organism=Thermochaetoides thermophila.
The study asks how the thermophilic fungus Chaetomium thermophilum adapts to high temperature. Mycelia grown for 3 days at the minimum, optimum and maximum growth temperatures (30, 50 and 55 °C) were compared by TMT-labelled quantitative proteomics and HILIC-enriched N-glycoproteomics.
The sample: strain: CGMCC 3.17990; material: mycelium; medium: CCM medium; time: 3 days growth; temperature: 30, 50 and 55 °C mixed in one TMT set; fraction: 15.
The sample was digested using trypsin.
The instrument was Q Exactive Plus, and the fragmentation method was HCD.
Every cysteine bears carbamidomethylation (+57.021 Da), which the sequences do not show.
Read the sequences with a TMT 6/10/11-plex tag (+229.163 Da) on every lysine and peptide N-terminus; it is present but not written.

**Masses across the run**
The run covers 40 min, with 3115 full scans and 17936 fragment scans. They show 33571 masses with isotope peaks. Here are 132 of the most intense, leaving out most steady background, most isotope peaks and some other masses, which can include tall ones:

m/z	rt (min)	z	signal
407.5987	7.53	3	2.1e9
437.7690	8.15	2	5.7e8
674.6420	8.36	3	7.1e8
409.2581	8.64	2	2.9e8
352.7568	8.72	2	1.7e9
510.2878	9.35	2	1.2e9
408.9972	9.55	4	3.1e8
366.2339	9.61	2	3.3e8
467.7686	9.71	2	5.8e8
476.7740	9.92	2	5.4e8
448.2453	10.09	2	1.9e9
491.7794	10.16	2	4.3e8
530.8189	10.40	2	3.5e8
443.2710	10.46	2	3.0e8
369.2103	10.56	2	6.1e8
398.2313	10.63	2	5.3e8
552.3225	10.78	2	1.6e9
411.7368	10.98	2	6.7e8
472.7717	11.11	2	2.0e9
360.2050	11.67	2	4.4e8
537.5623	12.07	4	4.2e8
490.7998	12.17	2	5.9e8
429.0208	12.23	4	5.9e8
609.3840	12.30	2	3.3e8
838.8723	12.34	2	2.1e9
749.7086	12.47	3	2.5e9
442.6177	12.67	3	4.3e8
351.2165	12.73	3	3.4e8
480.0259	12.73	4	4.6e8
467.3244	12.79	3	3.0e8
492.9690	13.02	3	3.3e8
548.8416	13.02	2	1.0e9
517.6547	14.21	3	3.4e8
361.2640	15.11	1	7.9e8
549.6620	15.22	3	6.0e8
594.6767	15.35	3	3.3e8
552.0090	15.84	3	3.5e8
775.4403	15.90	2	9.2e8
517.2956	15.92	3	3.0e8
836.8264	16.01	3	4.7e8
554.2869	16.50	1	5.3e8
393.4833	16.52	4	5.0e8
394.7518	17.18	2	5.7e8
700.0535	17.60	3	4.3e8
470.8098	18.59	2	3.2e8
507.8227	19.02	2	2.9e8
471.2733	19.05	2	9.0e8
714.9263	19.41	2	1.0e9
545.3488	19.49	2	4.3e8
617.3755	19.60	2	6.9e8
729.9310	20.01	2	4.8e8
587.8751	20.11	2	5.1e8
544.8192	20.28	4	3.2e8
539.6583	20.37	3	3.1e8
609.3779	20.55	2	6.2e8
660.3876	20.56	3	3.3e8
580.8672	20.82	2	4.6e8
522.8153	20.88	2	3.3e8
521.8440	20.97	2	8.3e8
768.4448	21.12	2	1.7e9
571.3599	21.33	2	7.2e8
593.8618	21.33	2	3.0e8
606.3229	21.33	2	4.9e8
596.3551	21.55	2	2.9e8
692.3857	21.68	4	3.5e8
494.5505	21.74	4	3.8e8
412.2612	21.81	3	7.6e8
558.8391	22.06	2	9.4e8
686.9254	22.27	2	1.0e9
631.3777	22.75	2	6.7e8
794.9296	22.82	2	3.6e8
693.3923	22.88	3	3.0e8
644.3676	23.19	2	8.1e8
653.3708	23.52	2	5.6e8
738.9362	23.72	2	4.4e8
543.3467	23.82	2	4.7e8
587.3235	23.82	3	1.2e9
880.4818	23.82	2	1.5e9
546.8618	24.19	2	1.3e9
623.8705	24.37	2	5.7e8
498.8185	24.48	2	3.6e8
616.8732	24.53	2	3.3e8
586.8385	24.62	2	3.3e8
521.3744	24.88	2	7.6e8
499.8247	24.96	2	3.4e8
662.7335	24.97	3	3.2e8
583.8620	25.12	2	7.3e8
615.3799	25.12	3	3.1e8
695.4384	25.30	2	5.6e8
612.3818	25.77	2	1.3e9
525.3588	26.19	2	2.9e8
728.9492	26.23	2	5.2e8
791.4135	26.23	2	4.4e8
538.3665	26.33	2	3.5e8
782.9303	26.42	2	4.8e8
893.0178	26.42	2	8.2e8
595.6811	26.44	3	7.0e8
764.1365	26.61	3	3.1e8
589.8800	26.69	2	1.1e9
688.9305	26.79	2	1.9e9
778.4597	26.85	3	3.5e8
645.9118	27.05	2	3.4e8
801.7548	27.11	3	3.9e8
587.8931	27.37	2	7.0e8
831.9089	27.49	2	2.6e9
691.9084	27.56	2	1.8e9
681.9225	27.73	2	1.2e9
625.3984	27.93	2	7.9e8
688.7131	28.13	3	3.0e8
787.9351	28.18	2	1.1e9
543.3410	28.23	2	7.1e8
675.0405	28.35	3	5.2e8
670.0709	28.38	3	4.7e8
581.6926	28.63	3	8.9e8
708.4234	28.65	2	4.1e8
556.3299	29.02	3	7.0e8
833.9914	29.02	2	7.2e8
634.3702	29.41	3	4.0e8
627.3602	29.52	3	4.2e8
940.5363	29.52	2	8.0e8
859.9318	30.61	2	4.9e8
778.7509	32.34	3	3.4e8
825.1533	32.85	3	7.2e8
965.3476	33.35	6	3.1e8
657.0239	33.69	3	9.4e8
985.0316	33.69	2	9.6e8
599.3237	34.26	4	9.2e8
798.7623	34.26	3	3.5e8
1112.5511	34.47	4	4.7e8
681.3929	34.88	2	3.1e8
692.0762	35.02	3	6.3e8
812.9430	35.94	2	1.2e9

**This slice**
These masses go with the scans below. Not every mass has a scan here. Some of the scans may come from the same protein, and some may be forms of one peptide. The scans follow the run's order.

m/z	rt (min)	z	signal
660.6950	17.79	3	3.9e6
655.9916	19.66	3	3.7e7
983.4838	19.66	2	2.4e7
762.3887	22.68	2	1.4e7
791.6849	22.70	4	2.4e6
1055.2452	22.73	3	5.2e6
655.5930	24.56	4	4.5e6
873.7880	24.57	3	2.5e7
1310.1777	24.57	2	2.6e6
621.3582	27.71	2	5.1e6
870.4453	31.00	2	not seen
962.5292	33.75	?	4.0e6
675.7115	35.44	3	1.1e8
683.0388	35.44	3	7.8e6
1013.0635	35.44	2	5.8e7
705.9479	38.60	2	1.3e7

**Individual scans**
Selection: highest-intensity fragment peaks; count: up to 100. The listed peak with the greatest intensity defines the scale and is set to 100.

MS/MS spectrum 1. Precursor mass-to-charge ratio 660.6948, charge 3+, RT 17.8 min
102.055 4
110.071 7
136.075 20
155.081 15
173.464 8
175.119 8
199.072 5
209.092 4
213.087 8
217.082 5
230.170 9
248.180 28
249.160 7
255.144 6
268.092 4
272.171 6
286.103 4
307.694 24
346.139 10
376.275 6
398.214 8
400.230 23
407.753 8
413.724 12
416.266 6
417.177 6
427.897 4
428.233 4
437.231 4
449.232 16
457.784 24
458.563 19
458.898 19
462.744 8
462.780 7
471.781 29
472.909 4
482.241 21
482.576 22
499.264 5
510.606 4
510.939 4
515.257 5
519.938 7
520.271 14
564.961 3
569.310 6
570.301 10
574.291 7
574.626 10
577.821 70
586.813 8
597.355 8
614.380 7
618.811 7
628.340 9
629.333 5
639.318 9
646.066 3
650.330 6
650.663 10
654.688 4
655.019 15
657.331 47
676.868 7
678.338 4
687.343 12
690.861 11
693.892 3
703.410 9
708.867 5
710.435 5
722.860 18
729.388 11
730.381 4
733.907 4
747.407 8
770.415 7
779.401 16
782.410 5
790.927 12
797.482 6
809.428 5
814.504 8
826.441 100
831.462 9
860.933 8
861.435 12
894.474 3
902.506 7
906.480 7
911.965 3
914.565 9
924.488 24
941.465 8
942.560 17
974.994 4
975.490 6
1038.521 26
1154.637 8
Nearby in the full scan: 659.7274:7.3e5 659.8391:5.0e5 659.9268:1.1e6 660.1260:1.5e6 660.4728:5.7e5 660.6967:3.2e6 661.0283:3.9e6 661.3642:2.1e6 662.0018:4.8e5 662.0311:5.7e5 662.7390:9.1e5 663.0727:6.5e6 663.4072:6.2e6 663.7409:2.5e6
Peaks accounted for: 175.119 [y1], 272.171 [y2], 400.230 [y3], 515.257 [y4], 628.340 [y5], 729.388 [y6], 826.441 [y7], 413.724 [y7^2], 941.465 [y8], 1038.521 [y9], 614.380 [b3], 307.694 [b3^2], 814.504 [b5], 407.753 [b5^2], 942.560 [b6], 471.781 [b6^2], 1154.637 [b8], 577.821 [b8^2], 676.868 [b10^2], 790.927 [b12^2], 255.144 [y2-NH3], 597.355 [b3-NH3], 710.435 [b4-NH3], 462.780 [b6-H2O^2], 569.310 [b8-NH3^2], 782.410 [b12-NH3^2], 894.474 [b14-H2O^2], 914.565 [a6], 654.688 [precursor-H2O^3], 655.019 [precursor-NH3^3], 213.087 [internal PD], 230.170 [intact tag]
Candidate peptides:
1) RLDLSQPDPTLDQPR (secure, 99%)
Protein: Translation initiation factor IF-2, mitochondrial (CTHT_0017450, G0S2J5, Chaetomium thermophilum)

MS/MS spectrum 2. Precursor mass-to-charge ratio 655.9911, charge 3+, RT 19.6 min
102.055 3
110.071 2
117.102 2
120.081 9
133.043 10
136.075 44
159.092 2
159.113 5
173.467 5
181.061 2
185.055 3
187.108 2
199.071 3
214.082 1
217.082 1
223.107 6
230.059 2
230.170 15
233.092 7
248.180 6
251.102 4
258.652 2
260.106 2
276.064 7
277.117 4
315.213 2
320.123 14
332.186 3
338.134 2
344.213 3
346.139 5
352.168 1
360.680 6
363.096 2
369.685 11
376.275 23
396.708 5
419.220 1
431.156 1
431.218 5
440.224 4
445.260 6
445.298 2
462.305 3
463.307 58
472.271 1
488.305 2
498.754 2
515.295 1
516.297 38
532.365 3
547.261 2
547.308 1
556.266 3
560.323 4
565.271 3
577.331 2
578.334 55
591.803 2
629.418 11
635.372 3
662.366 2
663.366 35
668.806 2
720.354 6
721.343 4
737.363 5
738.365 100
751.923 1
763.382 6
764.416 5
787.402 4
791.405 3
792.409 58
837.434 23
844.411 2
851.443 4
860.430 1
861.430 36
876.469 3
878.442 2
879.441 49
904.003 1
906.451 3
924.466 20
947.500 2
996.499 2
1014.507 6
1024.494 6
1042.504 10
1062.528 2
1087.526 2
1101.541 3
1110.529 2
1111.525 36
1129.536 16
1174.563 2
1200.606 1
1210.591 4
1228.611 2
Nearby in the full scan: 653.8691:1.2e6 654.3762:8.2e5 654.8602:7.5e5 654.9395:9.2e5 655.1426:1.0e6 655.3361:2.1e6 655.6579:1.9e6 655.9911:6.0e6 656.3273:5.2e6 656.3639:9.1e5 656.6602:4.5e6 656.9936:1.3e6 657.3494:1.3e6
Peaks accounted for: 376.275 [y1], 463.307 [y2], 578.334 [y3], 738.365 [y4], 369.685 [y4^2], 837.434 [y5], 419.220 [y5^2], 924.466 [y6], 1087.526 [y7], 1174.563 [y8], 344.213 [b1], 445.260 [b2], 516.297 [b3], 663.366 [b4], 792.409 [b5], 879.441 [b6], 1042.504 [b7], 1129.536 [b8], 1228.611 [b9], 445.298 [y2-H2O], 560.323 [y3-H2O], 720.354 [y4-H2O], 721.343 [y4-NH3], 360.680 [y4-H2O^2], 906.451 [y6-H2O], 861.430 [b6-H2O], 1024.494 [b7-H2O], 1111.525 [b8-H2O], 1210.591 [b9-H2O], 488.305 [a3], 635.372 [a4], 764.416 [a5], 851.443 [a6], 1014.507 [a7], 1101.541 [a8], 1200.606 [a9], 159.113 [internal SV-CO], 187.108 [internal SV], 199.071 [internal ES-H2O], 217.082 [internal ES], 223.107 [internal SY-CO], 233.092 [internal SY-H2O], 251.102 [internal SY], 260.106 [internal VC], 276.064 [internal CD], 277.117 [internal FE], 320.123 [internal SYS-H2O], 338.134 [internal SYS], 363.096 [internal CDS], 102.055 [immonium E], 120.081 [immonium F], 133.043 [immonium C(cam)], 136.075 [immonium Y], 230.170 [intact tag]
Candidate peptides:
1) NTAFESYSVCDSK (secure, 99%)
Protein: Phenol 2-monooxygenase-like protein (CTHT_0053520, G0SDZ2, Chaetomium thermophilum)

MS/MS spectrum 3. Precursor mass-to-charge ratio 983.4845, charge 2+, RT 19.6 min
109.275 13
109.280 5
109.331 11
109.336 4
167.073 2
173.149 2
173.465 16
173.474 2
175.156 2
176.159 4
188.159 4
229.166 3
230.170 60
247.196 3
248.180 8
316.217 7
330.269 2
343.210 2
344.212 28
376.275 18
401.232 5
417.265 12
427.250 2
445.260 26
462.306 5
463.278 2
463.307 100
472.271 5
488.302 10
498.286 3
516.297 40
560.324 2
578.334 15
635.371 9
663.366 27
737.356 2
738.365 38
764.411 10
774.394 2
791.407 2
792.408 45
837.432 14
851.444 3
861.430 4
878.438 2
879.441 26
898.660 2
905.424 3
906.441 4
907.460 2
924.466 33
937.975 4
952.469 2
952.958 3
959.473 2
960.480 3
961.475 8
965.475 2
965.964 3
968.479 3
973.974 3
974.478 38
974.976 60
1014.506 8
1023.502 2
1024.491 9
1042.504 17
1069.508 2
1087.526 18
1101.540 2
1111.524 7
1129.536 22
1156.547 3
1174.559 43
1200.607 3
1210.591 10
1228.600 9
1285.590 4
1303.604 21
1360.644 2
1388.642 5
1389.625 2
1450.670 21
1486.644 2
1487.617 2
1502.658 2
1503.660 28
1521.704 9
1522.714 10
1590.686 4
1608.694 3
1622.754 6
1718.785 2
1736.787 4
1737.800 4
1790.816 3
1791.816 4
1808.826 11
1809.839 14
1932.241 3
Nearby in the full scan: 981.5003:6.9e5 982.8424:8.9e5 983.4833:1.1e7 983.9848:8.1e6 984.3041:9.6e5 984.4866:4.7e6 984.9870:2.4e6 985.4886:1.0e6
Same neutral mass as scan 2, at another charge and at about the same time. Shared peaks include that scan's y1, y2, y3, y4, y5, y6, y7 and y8.
Peaks accounted for: 376.275 [y1], 463.307 [y2], 578.334 [y3], 738.365 [y4], 837.432 [y5], 924.466 [y6], 1087.526 [y7], 1174.559 [y8], 1303.604 [y9], 1450.670 [y10], 1521.704 [y11], 1622.754 [y12], 344.212 [b1], 445.260 [b2], 516.297 [b3], 663.366 [b4], 792.408 [b5], 879.441 [b6], 1042.504 [b7], 1129.536 [b8], 1228.600 [b9], 1388.642 [b10], 1503.660 [b11], 1590.686 [b12], 560.324 [y3-H2O], 1069.508 [y7-H2O], 1156.547 [y8-H2O], 1285.590 [y9-H2O], 427.250 [b2-H2O], 498.286 [b3-H2O], 774.394 [b5-H2O], 861.430 [b6-H2O], 1024.491 [b7-H2O], 1111.524 [b8-H2O], 1210.591 [b9-H2O], 1486.644 [b11-NH3], 316.217 [a1], 417.265 [a2], 488.302 [a3], 635.371 [a4], 764.411 [a5], 851.444 [a6], 1014.506 [a7], 1101.540 [a8], 1200.607 [a9], 1360.644 [a10], 974.478 [precursor-H2O^2], 974.976 [precursor-NH3^2], 230.170 [intact tag], 1522.714 [y11 13C]
Candidate peptides:
1) NTAFESYSVCDSK (secure, 99%)
Protein: Phenol 2-monooxygenase-like protein (CTHT_0053520, G0SDZ2, Chaetomium thermophilum)

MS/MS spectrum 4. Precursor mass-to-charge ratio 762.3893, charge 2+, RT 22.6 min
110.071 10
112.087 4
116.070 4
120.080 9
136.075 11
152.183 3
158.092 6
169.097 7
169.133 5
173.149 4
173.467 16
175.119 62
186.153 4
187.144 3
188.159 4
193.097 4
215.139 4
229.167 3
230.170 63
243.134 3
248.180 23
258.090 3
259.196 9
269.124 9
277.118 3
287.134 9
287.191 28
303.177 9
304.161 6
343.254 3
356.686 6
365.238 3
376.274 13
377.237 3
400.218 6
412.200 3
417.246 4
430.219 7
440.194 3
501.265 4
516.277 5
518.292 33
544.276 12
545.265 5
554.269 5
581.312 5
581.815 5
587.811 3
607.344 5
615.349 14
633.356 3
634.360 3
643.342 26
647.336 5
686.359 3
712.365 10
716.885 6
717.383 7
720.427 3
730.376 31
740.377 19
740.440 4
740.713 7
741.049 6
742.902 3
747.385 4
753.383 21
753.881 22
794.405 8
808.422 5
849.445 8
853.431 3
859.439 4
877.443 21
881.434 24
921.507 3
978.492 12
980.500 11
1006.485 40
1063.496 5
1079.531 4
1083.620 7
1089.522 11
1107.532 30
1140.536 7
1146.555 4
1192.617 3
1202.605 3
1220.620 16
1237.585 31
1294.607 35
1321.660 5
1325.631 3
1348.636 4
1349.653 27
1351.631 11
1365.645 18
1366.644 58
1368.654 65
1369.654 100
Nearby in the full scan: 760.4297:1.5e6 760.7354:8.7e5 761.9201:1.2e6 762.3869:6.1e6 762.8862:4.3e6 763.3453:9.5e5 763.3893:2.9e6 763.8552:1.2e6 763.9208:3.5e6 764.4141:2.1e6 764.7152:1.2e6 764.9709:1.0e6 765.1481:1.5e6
Peaks accounted for: 175.119 [y1], 304.161 [y2], 417.246 [y3], 518.292 [y4], 647.336 [y5], 794.405 [y6], 881.434 [y7], 980.500 [y8], 1140.536 [y9], 1237.585 [y10], 287.191 [b1], 544.276 [b3], 643.342 [b4], 730.376 [b5], 877.443 [b6], 1006.485 [b7], 1107.532 [b8], 1220.620 [b9], 1349.653 [b10], 158.092 [y1-NH3], 287.134 [y2-NH3], 400.218 [y3-NH3], 501.265 [y4-NH3], 712.365 [b5-H2O], 859.439 [b6-H2O], 1089.522 [b8-H2O], 1202.605 [b9-H2O], 259.196 [a1], 516.277 [a3], 615.349 [a4], 849.445 [a6], 978.492 [a7], 1079.531 [a8], 1192.617 [a9], 1321.660 [a10], 753.383 [precursor-H2O^2], 753.881 [precursor-NH3^2], 187.144 [internal TL-CO], 215.139 [internal TL], 243.134 [internal LE], 258.090 [internal PC], 277.118 [internal FE], 112.087 [immonium R-NH3], 120.080 [immonium F], 230.170 [intact tag]
Candidate peptides:
1) GPCVSFETLER (secure, 99%)
Protein: 3-hydroxy-3-methylglutaryl coenzyme A reductase (CTHT_0055290, G0SBZ0, Chaetomium thermophilum)

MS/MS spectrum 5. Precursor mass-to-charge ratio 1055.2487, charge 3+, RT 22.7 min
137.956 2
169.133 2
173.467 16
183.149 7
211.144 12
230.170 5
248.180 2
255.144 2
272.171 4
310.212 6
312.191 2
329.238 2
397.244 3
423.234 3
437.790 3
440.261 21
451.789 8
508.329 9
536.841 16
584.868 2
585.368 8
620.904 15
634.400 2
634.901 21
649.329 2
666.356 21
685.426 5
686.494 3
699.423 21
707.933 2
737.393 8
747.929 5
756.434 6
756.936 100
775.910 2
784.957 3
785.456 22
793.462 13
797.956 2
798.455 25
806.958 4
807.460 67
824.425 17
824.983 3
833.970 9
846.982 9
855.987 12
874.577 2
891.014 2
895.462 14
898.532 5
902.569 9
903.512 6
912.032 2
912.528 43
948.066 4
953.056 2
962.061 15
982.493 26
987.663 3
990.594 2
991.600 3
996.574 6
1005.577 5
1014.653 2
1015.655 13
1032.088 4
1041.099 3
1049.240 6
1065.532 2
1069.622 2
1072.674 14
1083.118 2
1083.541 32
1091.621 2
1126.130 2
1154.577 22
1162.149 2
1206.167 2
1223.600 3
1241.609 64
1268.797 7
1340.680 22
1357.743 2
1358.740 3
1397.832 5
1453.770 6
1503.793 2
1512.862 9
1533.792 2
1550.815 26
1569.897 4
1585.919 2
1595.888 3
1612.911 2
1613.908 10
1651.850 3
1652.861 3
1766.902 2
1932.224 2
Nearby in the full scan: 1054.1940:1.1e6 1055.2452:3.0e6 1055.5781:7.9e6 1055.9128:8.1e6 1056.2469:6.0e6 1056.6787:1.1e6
Peaks accounted for: 272.171 [y2], 440.261 [y4], 666.356 [y6], 737.393 [y7], 824.425 [y8], 895.462 [y9], 982.493 [y10], 1083.541 [y11], 1154.577 [y12], 1241.609 [y13], 1340.680 [y14], 1453.770 [y15], 1550.815 [y16], 775.910 [y16^2], 1651.850 [y17], 1766.902 [y18], 329.238 [b1], 686.494 [b2], 902.569 [b4], 451.789 [b4^2], 1015.655 [b5], 508.329 [b5^2], 1072.674 [b6], 536.841 [b6^2], 585.368 [b7^2], 1268.797 [b8], 634.901 [b8^2], 1397.832 [b9], 699.423 [b9^2], 1512.862 [b10], 756.936 [b10^2], 1613.908 [b11], 807.460 [b11^2], 855.987 [b12^2], 912.528 [b13^2], 962.061 [b14^2], 1005.577 [b15^2], 1041.099 [b16^2], 1091.621 [b17^2], 255.144 [y2-NH3], 423.234 [y4-NH3], 649.329 [y6-NH3], 1065.532 [y11-H2O], 1223.600 [y13-H2O], 1533.792 [y16-NH3], 747.929 [b10-H2O^2], 1595.888 [b11-H2O], 798.455 [b11-H2O^2], 846.982 [b12-H2O^2], 953.056 [b14-H2O^2], 996.574 [b15-H2O^2], 1032.088 [b16-H2O^2], 1126.130 [b18-H2O^2], 1162.149 [b19-NH3^2], 874.577 [a4], 987.663 [a5], 1585.919 [a11], 1049.240 [precursor-H2O^3], 183.149 [internal PL-CO], 211.144 [internal PL], 310.212 [internal PLV], 312.191 [internal TPL], 397.244 [internal PLVS], 230.170 [intact tag], 1652.861 [y17 13C]
Candidate peptides:
1) VKSELGPVEDTPLVSATSASAPEPAPR (secure, 99%)
Protein: Coatomer subunit delta (CTHT_0026330, G0S6I4, Chaetomium thermophilum)

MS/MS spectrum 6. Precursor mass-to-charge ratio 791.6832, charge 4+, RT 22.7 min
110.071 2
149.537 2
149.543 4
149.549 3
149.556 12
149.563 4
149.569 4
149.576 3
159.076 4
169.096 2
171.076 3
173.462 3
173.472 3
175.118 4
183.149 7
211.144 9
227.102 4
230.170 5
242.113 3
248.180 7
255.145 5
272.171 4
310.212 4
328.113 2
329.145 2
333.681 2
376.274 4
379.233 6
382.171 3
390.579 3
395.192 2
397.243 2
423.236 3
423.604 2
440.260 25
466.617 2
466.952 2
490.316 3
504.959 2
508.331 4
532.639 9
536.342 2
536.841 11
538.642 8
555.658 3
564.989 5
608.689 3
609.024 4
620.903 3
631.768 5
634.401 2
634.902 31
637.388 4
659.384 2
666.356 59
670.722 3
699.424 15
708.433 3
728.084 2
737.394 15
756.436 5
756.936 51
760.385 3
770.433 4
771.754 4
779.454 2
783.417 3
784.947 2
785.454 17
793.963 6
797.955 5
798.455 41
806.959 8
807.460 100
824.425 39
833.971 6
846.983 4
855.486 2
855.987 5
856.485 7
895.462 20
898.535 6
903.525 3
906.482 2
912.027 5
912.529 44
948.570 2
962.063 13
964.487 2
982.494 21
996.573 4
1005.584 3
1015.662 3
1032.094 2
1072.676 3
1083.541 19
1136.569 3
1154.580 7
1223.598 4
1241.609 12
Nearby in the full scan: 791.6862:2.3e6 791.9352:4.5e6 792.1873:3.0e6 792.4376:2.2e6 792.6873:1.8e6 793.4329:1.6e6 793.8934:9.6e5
The same neutral mass as scan 5, in a different charge state and at about the same time. Recurring here: that scan's y6, y7, y8, y9, y10, y11, y12 and y13.
Peaks accounted for: 175.118 [y1], 272.171 [y2], 440.260 [y4], 666.356 [y6], 333.681 [y6^2], 737.394 [y7], 824.425 [y8], 895.462 [y9], 982.494 [y10], 1083.541 [y11], 1154.580 [y12], 1241.609 [y13], 1015.662 [b5], 508.331 [b5^2], 1072.676 [b6], 536.841 [b6^2], 634.902 [b8^2], 699.424 [b9^2], 756.936 [b10^2], 807.460 [b11^2], 855.987 [b12^2], 912.529 [b13^2], 962.063 [b14^2], 1005.584 [b15^2], 255.145 [y2-NH3], 423.236 [y4-NH3], 964.487 [y10-H2O], 1136.569 [y12-H2O], 1223.598 [y13-H2O], 798.455 [b11-H2O^2], 846.983 [b12-H2O^2], 903.525 [b13-H2O^2], 996.573 [b15-H2O^2], 1032.094 [b16-H2O^2], 159.076 [internal SA], 169.096 [internal AP], 183.149 [internal PL-CO], 211.144 [internal PL], 227.102 [internal PE], 310.212 [internal PLV], 395.192 [internal APEP], 397.243 [internal PLVS], 230.170 [intact tag], 856.485 [b12^2 13C]
Candidate peptides:
1) VKSELGPVEDTPLVSATSASAPEPAPR (secure, 99%)
Protein: Coatomer subunit delta (CTHT_0026330, G0S6I4, Chaetomium thermophilum)

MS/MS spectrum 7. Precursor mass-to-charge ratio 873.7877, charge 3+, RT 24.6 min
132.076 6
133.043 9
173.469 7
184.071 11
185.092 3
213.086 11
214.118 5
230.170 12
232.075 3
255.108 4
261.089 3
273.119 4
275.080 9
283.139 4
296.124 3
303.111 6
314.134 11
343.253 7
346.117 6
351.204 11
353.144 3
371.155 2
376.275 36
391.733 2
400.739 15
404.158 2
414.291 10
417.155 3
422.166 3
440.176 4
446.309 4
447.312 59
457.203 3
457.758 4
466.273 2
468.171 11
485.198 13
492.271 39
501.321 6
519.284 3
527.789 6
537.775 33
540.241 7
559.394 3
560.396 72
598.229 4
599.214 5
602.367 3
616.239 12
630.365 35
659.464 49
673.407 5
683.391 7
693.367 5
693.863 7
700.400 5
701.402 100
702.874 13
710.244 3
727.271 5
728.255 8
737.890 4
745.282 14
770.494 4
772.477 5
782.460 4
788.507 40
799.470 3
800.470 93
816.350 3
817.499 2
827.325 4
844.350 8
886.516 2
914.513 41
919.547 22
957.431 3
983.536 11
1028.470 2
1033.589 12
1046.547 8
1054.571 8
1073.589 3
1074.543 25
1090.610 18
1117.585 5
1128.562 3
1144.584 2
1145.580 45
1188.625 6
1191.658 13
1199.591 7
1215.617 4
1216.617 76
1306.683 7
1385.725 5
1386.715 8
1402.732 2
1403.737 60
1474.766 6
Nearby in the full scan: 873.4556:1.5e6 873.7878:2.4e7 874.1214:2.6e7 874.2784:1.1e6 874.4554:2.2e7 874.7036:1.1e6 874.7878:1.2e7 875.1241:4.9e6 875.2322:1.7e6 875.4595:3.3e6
Peaks accounted for: 376.275 [y1], 447.312 [y2], 560.396 [y3], 659.464 [y4], 788.507 [y5], 919.547 [y6], 1033.589 [y7], 1090.610 [y8], 1191.658 [y9], 1306.683 [y10], 1403.737 [y11], 1474.766 [y12], 737.890 [y12^2], 343.253 [b1], 414.291 [b2], 501.321 [b3], 630.365 [b4], 701.402 [b5], 800.470 [b6], 914.513 [b7], 1074.543 [b8], 1145.580 [b9], 1216.617 [b10], 770.494 [y5-H2O], 1073.589 [y8-NH3], 1385.725 [y11-H2O], 1386.715 [y11-NH3], 693.367 [y11-H2O^2], 693.863 [y11-NH3^2], 683.391 [b5-H2O], 782.460 [b6-H2O], 1128.562 [b9-NH3], 1199.591 [b10-NH3], 602.367 [a4], 673.407 [a5], 772.477 [a6], 886.516 [a7], 1046.547 [a8], 1117.585 [a9], 1188.625 [a10], 185.092 [internal PD-CO], 213.086 [internal PD], 214.118 [internal VN], 232.075 [internal CA], 255.108 [internal TGN-H2O], 261.089 [internal ME], 273.119 [internal TGN], 275.080 [internal NC], 296.124 [internal PDT-H2O], 303.111 [internal CAA], 314.134 [internal PDT], 346.117 [internal NCA], 371.155 [internal PDTG], 404.158 [internal TGNM], 417.155 [internal NCAA], 485.198 [internal PDTGN], 616.239 [internal PDTGNM], 133.043 [immonium C(cam)], 230.170 [intact tag]
Candidate peptides:
1) IASEAVNCAAPDTGNMEVLAK (secure, 99%)
Protein: Dehydrogenase-like protein (CTHT_0028640, G0S7S4, Chaetomium thermophilum)

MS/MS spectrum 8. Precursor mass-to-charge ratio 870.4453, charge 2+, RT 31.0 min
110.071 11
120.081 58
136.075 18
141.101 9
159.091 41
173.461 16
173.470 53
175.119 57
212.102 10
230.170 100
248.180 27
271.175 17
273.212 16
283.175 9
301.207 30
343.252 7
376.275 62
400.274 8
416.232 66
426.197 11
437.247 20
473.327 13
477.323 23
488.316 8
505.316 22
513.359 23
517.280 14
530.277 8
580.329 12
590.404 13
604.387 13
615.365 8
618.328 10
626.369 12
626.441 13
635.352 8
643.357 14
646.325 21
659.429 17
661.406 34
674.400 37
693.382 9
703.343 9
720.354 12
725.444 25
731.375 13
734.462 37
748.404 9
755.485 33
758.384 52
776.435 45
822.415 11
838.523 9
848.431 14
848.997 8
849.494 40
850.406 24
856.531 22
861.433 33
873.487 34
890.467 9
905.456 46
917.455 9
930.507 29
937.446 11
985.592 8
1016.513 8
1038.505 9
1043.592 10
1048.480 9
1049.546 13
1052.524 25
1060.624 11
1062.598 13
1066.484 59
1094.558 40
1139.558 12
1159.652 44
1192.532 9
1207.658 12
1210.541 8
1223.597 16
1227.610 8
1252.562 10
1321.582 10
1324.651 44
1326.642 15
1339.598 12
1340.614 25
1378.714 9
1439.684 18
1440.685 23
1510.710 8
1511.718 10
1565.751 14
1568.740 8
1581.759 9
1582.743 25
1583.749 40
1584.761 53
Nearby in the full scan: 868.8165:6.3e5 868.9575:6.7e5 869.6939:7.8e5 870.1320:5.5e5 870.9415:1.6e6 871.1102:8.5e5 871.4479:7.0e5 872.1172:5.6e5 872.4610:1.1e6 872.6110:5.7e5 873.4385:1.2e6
Peaks accounted for: 175.119 [y1], 488.316 [y4], 674.400 [y5], 890.467 [y7], 1094.558 [y9], 1223.597 [y10], 1324.651 [y11], 1439.684 [y12], 301.207 [b1], 416.232 [b2], 517.280 [b3], 646.325 [b4], 703.343 [b5], 850.406 [b6], 937.446 [b7], 1066.484 [b8], 1252.562 [b9], 1339.598 [b10], 1565.751 [b12], 271.175 [y2-NH3], 1048.480 [b8-H2O], 1321.582 [b10-H2O], 273.212 [a1], 618.328 [a4], 822.415 [a6], 861.433 [precursor-H2O^2], 120.081 [immonium F], 159.091 [immonium W], 230.170 [intact tag], 1440.685 [y12 13C]
Candidate peptides:
1) ADTEGFSEWSLLR (secure, 99%)
Protein: Translation initiation factor IF-2, mitochondrial (CTHT_0017450, G0S2J5, Chaetomium thermophilum)

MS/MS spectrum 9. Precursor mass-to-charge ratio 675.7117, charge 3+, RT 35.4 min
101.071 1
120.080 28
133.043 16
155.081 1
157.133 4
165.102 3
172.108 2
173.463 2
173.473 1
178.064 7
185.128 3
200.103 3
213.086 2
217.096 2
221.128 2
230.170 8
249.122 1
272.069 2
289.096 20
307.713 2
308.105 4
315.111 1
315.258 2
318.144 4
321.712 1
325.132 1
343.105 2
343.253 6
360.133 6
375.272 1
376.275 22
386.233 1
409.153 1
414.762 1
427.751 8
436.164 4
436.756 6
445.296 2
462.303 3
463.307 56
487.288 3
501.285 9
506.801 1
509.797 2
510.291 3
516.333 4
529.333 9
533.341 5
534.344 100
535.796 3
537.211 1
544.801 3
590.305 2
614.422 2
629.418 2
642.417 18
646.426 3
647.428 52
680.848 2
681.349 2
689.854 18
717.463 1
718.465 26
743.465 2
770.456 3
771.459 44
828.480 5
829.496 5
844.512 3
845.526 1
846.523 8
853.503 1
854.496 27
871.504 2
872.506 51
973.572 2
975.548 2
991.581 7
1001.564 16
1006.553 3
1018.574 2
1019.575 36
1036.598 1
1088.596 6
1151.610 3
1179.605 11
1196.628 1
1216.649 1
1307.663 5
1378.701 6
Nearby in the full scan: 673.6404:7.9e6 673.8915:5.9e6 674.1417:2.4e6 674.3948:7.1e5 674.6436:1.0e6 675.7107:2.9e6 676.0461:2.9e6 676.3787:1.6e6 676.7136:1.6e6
Peaks accounted for: 376.275 [y1], 463.307 [y2], 534.344 [y3], 647.428 [y4], 718.465 [y5], 846.523 [y6], 1006.553 [y7], 343.253 [b1], 529.333 [b2], 642.417 [b3], 771.459 [b4], 872.506 [b5], 1019.575 [b6], 1179.605 [b7], 1307.663 [b8], 1378.701 [b9], 445.296 [y2-H2O], 516.333 [y3-H2O], 629.418 [y4-H2O], 829.496 [y6-NH3], 414.762 [y6-H2O^2], 854.496 [b5-H2O], 1001.564 [b6-H2O], 315.258 [a1], 614.422 [a3], 743.465 [a4], 844.512 [a5], 991.581 [a6], 1151.610 [a7], 157.133 [internal AI-CO], 172.108 [internal QA-CO], 185.128 [internal AI], 200.103 [internal QA], 221.128 [internal TF-CO], 249.122 [internal TF], 289.096 [internal CQ], 308.105 [internal FC], 360.133 [internal CQA], 409.153 [internal TFC], 436.164 [internal FCQ], 537.211 [internal TFCQ], 101.071 [immonium Q], 120.080 [immonium F], 133.043 [immonium C(cam)], 230.170 [intact tag]
Candidate peptides:
1) IWLETFCQAIASK (secure, 99%)
Protein: Phenol 2-monooxygenase-like protein (CTHT_0053520, G0SDZ2, Chaetomium thermophilum)

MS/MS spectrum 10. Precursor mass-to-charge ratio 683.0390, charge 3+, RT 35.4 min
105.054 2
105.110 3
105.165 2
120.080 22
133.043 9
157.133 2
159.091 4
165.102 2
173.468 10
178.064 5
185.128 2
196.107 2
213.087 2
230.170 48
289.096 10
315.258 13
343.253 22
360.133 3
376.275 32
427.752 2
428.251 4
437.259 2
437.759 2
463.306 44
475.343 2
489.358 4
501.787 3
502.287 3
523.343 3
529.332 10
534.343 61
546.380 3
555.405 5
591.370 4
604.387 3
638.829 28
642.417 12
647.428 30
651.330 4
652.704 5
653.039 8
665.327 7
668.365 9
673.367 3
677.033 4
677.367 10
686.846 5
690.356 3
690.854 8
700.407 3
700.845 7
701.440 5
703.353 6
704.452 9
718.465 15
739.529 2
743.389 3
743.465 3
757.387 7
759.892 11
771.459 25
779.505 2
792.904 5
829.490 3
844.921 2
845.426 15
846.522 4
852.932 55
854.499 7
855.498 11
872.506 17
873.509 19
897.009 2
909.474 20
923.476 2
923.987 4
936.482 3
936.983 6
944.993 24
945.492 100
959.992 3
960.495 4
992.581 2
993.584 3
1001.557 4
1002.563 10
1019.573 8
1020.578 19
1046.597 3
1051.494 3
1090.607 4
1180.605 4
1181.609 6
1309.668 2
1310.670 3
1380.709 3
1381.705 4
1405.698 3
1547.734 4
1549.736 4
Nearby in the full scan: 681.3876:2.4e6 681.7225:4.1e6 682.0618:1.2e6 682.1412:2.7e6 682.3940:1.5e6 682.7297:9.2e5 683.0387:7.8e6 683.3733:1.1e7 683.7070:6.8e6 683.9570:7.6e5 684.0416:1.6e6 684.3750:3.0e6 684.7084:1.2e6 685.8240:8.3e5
Peaks accounted for: nothing assigned
Candidate peptides: not identified

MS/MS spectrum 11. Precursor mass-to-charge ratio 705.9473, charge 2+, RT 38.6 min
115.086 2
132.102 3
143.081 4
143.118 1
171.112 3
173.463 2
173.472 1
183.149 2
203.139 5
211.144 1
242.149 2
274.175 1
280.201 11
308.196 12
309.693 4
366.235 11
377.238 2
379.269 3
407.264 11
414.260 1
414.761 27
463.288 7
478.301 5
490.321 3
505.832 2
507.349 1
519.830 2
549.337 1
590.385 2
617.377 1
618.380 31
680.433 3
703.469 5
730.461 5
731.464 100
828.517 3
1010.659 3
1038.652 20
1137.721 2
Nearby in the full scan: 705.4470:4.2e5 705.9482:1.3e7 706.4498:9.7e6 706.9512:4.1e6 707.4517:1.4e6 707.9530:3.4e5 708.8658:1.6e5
Peaks accounted for: 132.102 [y1], 203.139 [y2], 274.175 [y3], 680.433 [y7], 377.238 [b1], 490.321 [b2], 618.380 [b3], 731.464 [b4], 828.517 [b5], 1038.652 [b7], 1137.721 [b8], 590.385 [a3], 703.469 [a4], 1010.659 [a7], 115.086 [internal AA-CO], 143.081 [internal AA], 143.118 [internal VA-CO], 171.112 [internal VA], 183.149 [internal LP-CO], 211.144 [internal LP], 242.149 [internal LQ], 308.196 [internal LPP], 407.264 [internal PPIV], 478.301 [internal PPIVA], 549.337 [internal PPIVAA]
Candidate peptides:
1) FLQLPPIVAAL (secure, 99%)
Protein: Phenol 2-monooxygenase-like protein (CTHT_0053520, G0SDZ2, Chaetomium thermophilum)

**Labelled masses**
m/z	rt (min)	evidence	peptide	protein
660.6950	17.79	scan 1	RLDLSQPDPTLDQPR	Translation initiation factor IF-2, mitochondrial (G0S2J5)
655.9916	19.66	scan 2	NTAFESYSVCDSK	Phenol 2-monooxygenase-like protein (G0SDZ2)
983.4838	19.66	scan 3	NTAFESYSVCDSK	Phenol 2-monooxygenase-like protein (G0SDZ2)
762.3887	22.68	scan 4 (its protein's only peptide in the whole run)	GPCVSFETLER	3-hydroxy-3-methylglutaryl coenzyme A reductase (G0SBZ0) (rests on one peptide)
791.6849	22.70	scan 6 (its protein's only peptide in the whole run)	VKSELGPVEDTPLVSATSASAPEPAPR	Coatomer subunit delta (G0S6I4) (rests on one peptide)
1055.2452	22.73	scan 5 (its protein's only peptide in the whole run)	VKSELGPVEDTPLVSATSASAPEPAPR	Coatomer subunit delta (G0S6I4) (rests on one peptide)
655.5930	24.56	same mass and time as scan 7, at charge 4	IASEAVNCAAPDTGNMEVLAK	Dehydrogenase-like protein (G0S7S4)
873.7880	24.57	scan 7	IASEAVNCAAPDTGNMEVLAK	Dehydrogenase-like protein (G0S7S4)
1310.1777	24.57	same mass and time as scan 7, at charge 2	IASEAVNCAAPDTGNMEVLAK	Dehydrogenase-like protein (G0S7S4)
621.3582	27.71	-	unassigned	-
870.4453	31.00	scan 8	ADTEGFSEWSLLR	Translation initiation factor IF-2, mitochondrial (G0S2J5)
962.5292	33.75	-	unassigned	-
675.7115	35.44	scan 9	IWLETFCQAIASK	Phenol 2-monooxygenase-like protein (G0SDZ2)
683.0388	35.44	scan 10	unassigned	-
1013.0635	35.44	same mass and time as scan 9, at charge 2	IWLETFCQAIASK	Phenol 2-monooxygenase-like protein (G0SDZ2)
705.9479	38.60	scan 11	FLQLPPIVAAL	Phenol 2-monooxygenase-like protein (G0SDZ2)

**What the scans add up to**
- Scans 1 and 8: 2 peptides of Translation initiation factor IF-2, mitochondrial (CTHT_0017450, G0S2J5, Chaetomium thermophilum). These scans cover residues 357-371 and 495-507 of its 1303 residues.
- Scans 2, 3, 9 and 11: 3 peptides of Phenol 2-monooxygenase-like protein (CTHT_0053520, G0SDZ2, Chaetomium thermophilum). These scans cover residues 198-210, 523-535 and 672-682 of its 683 residues.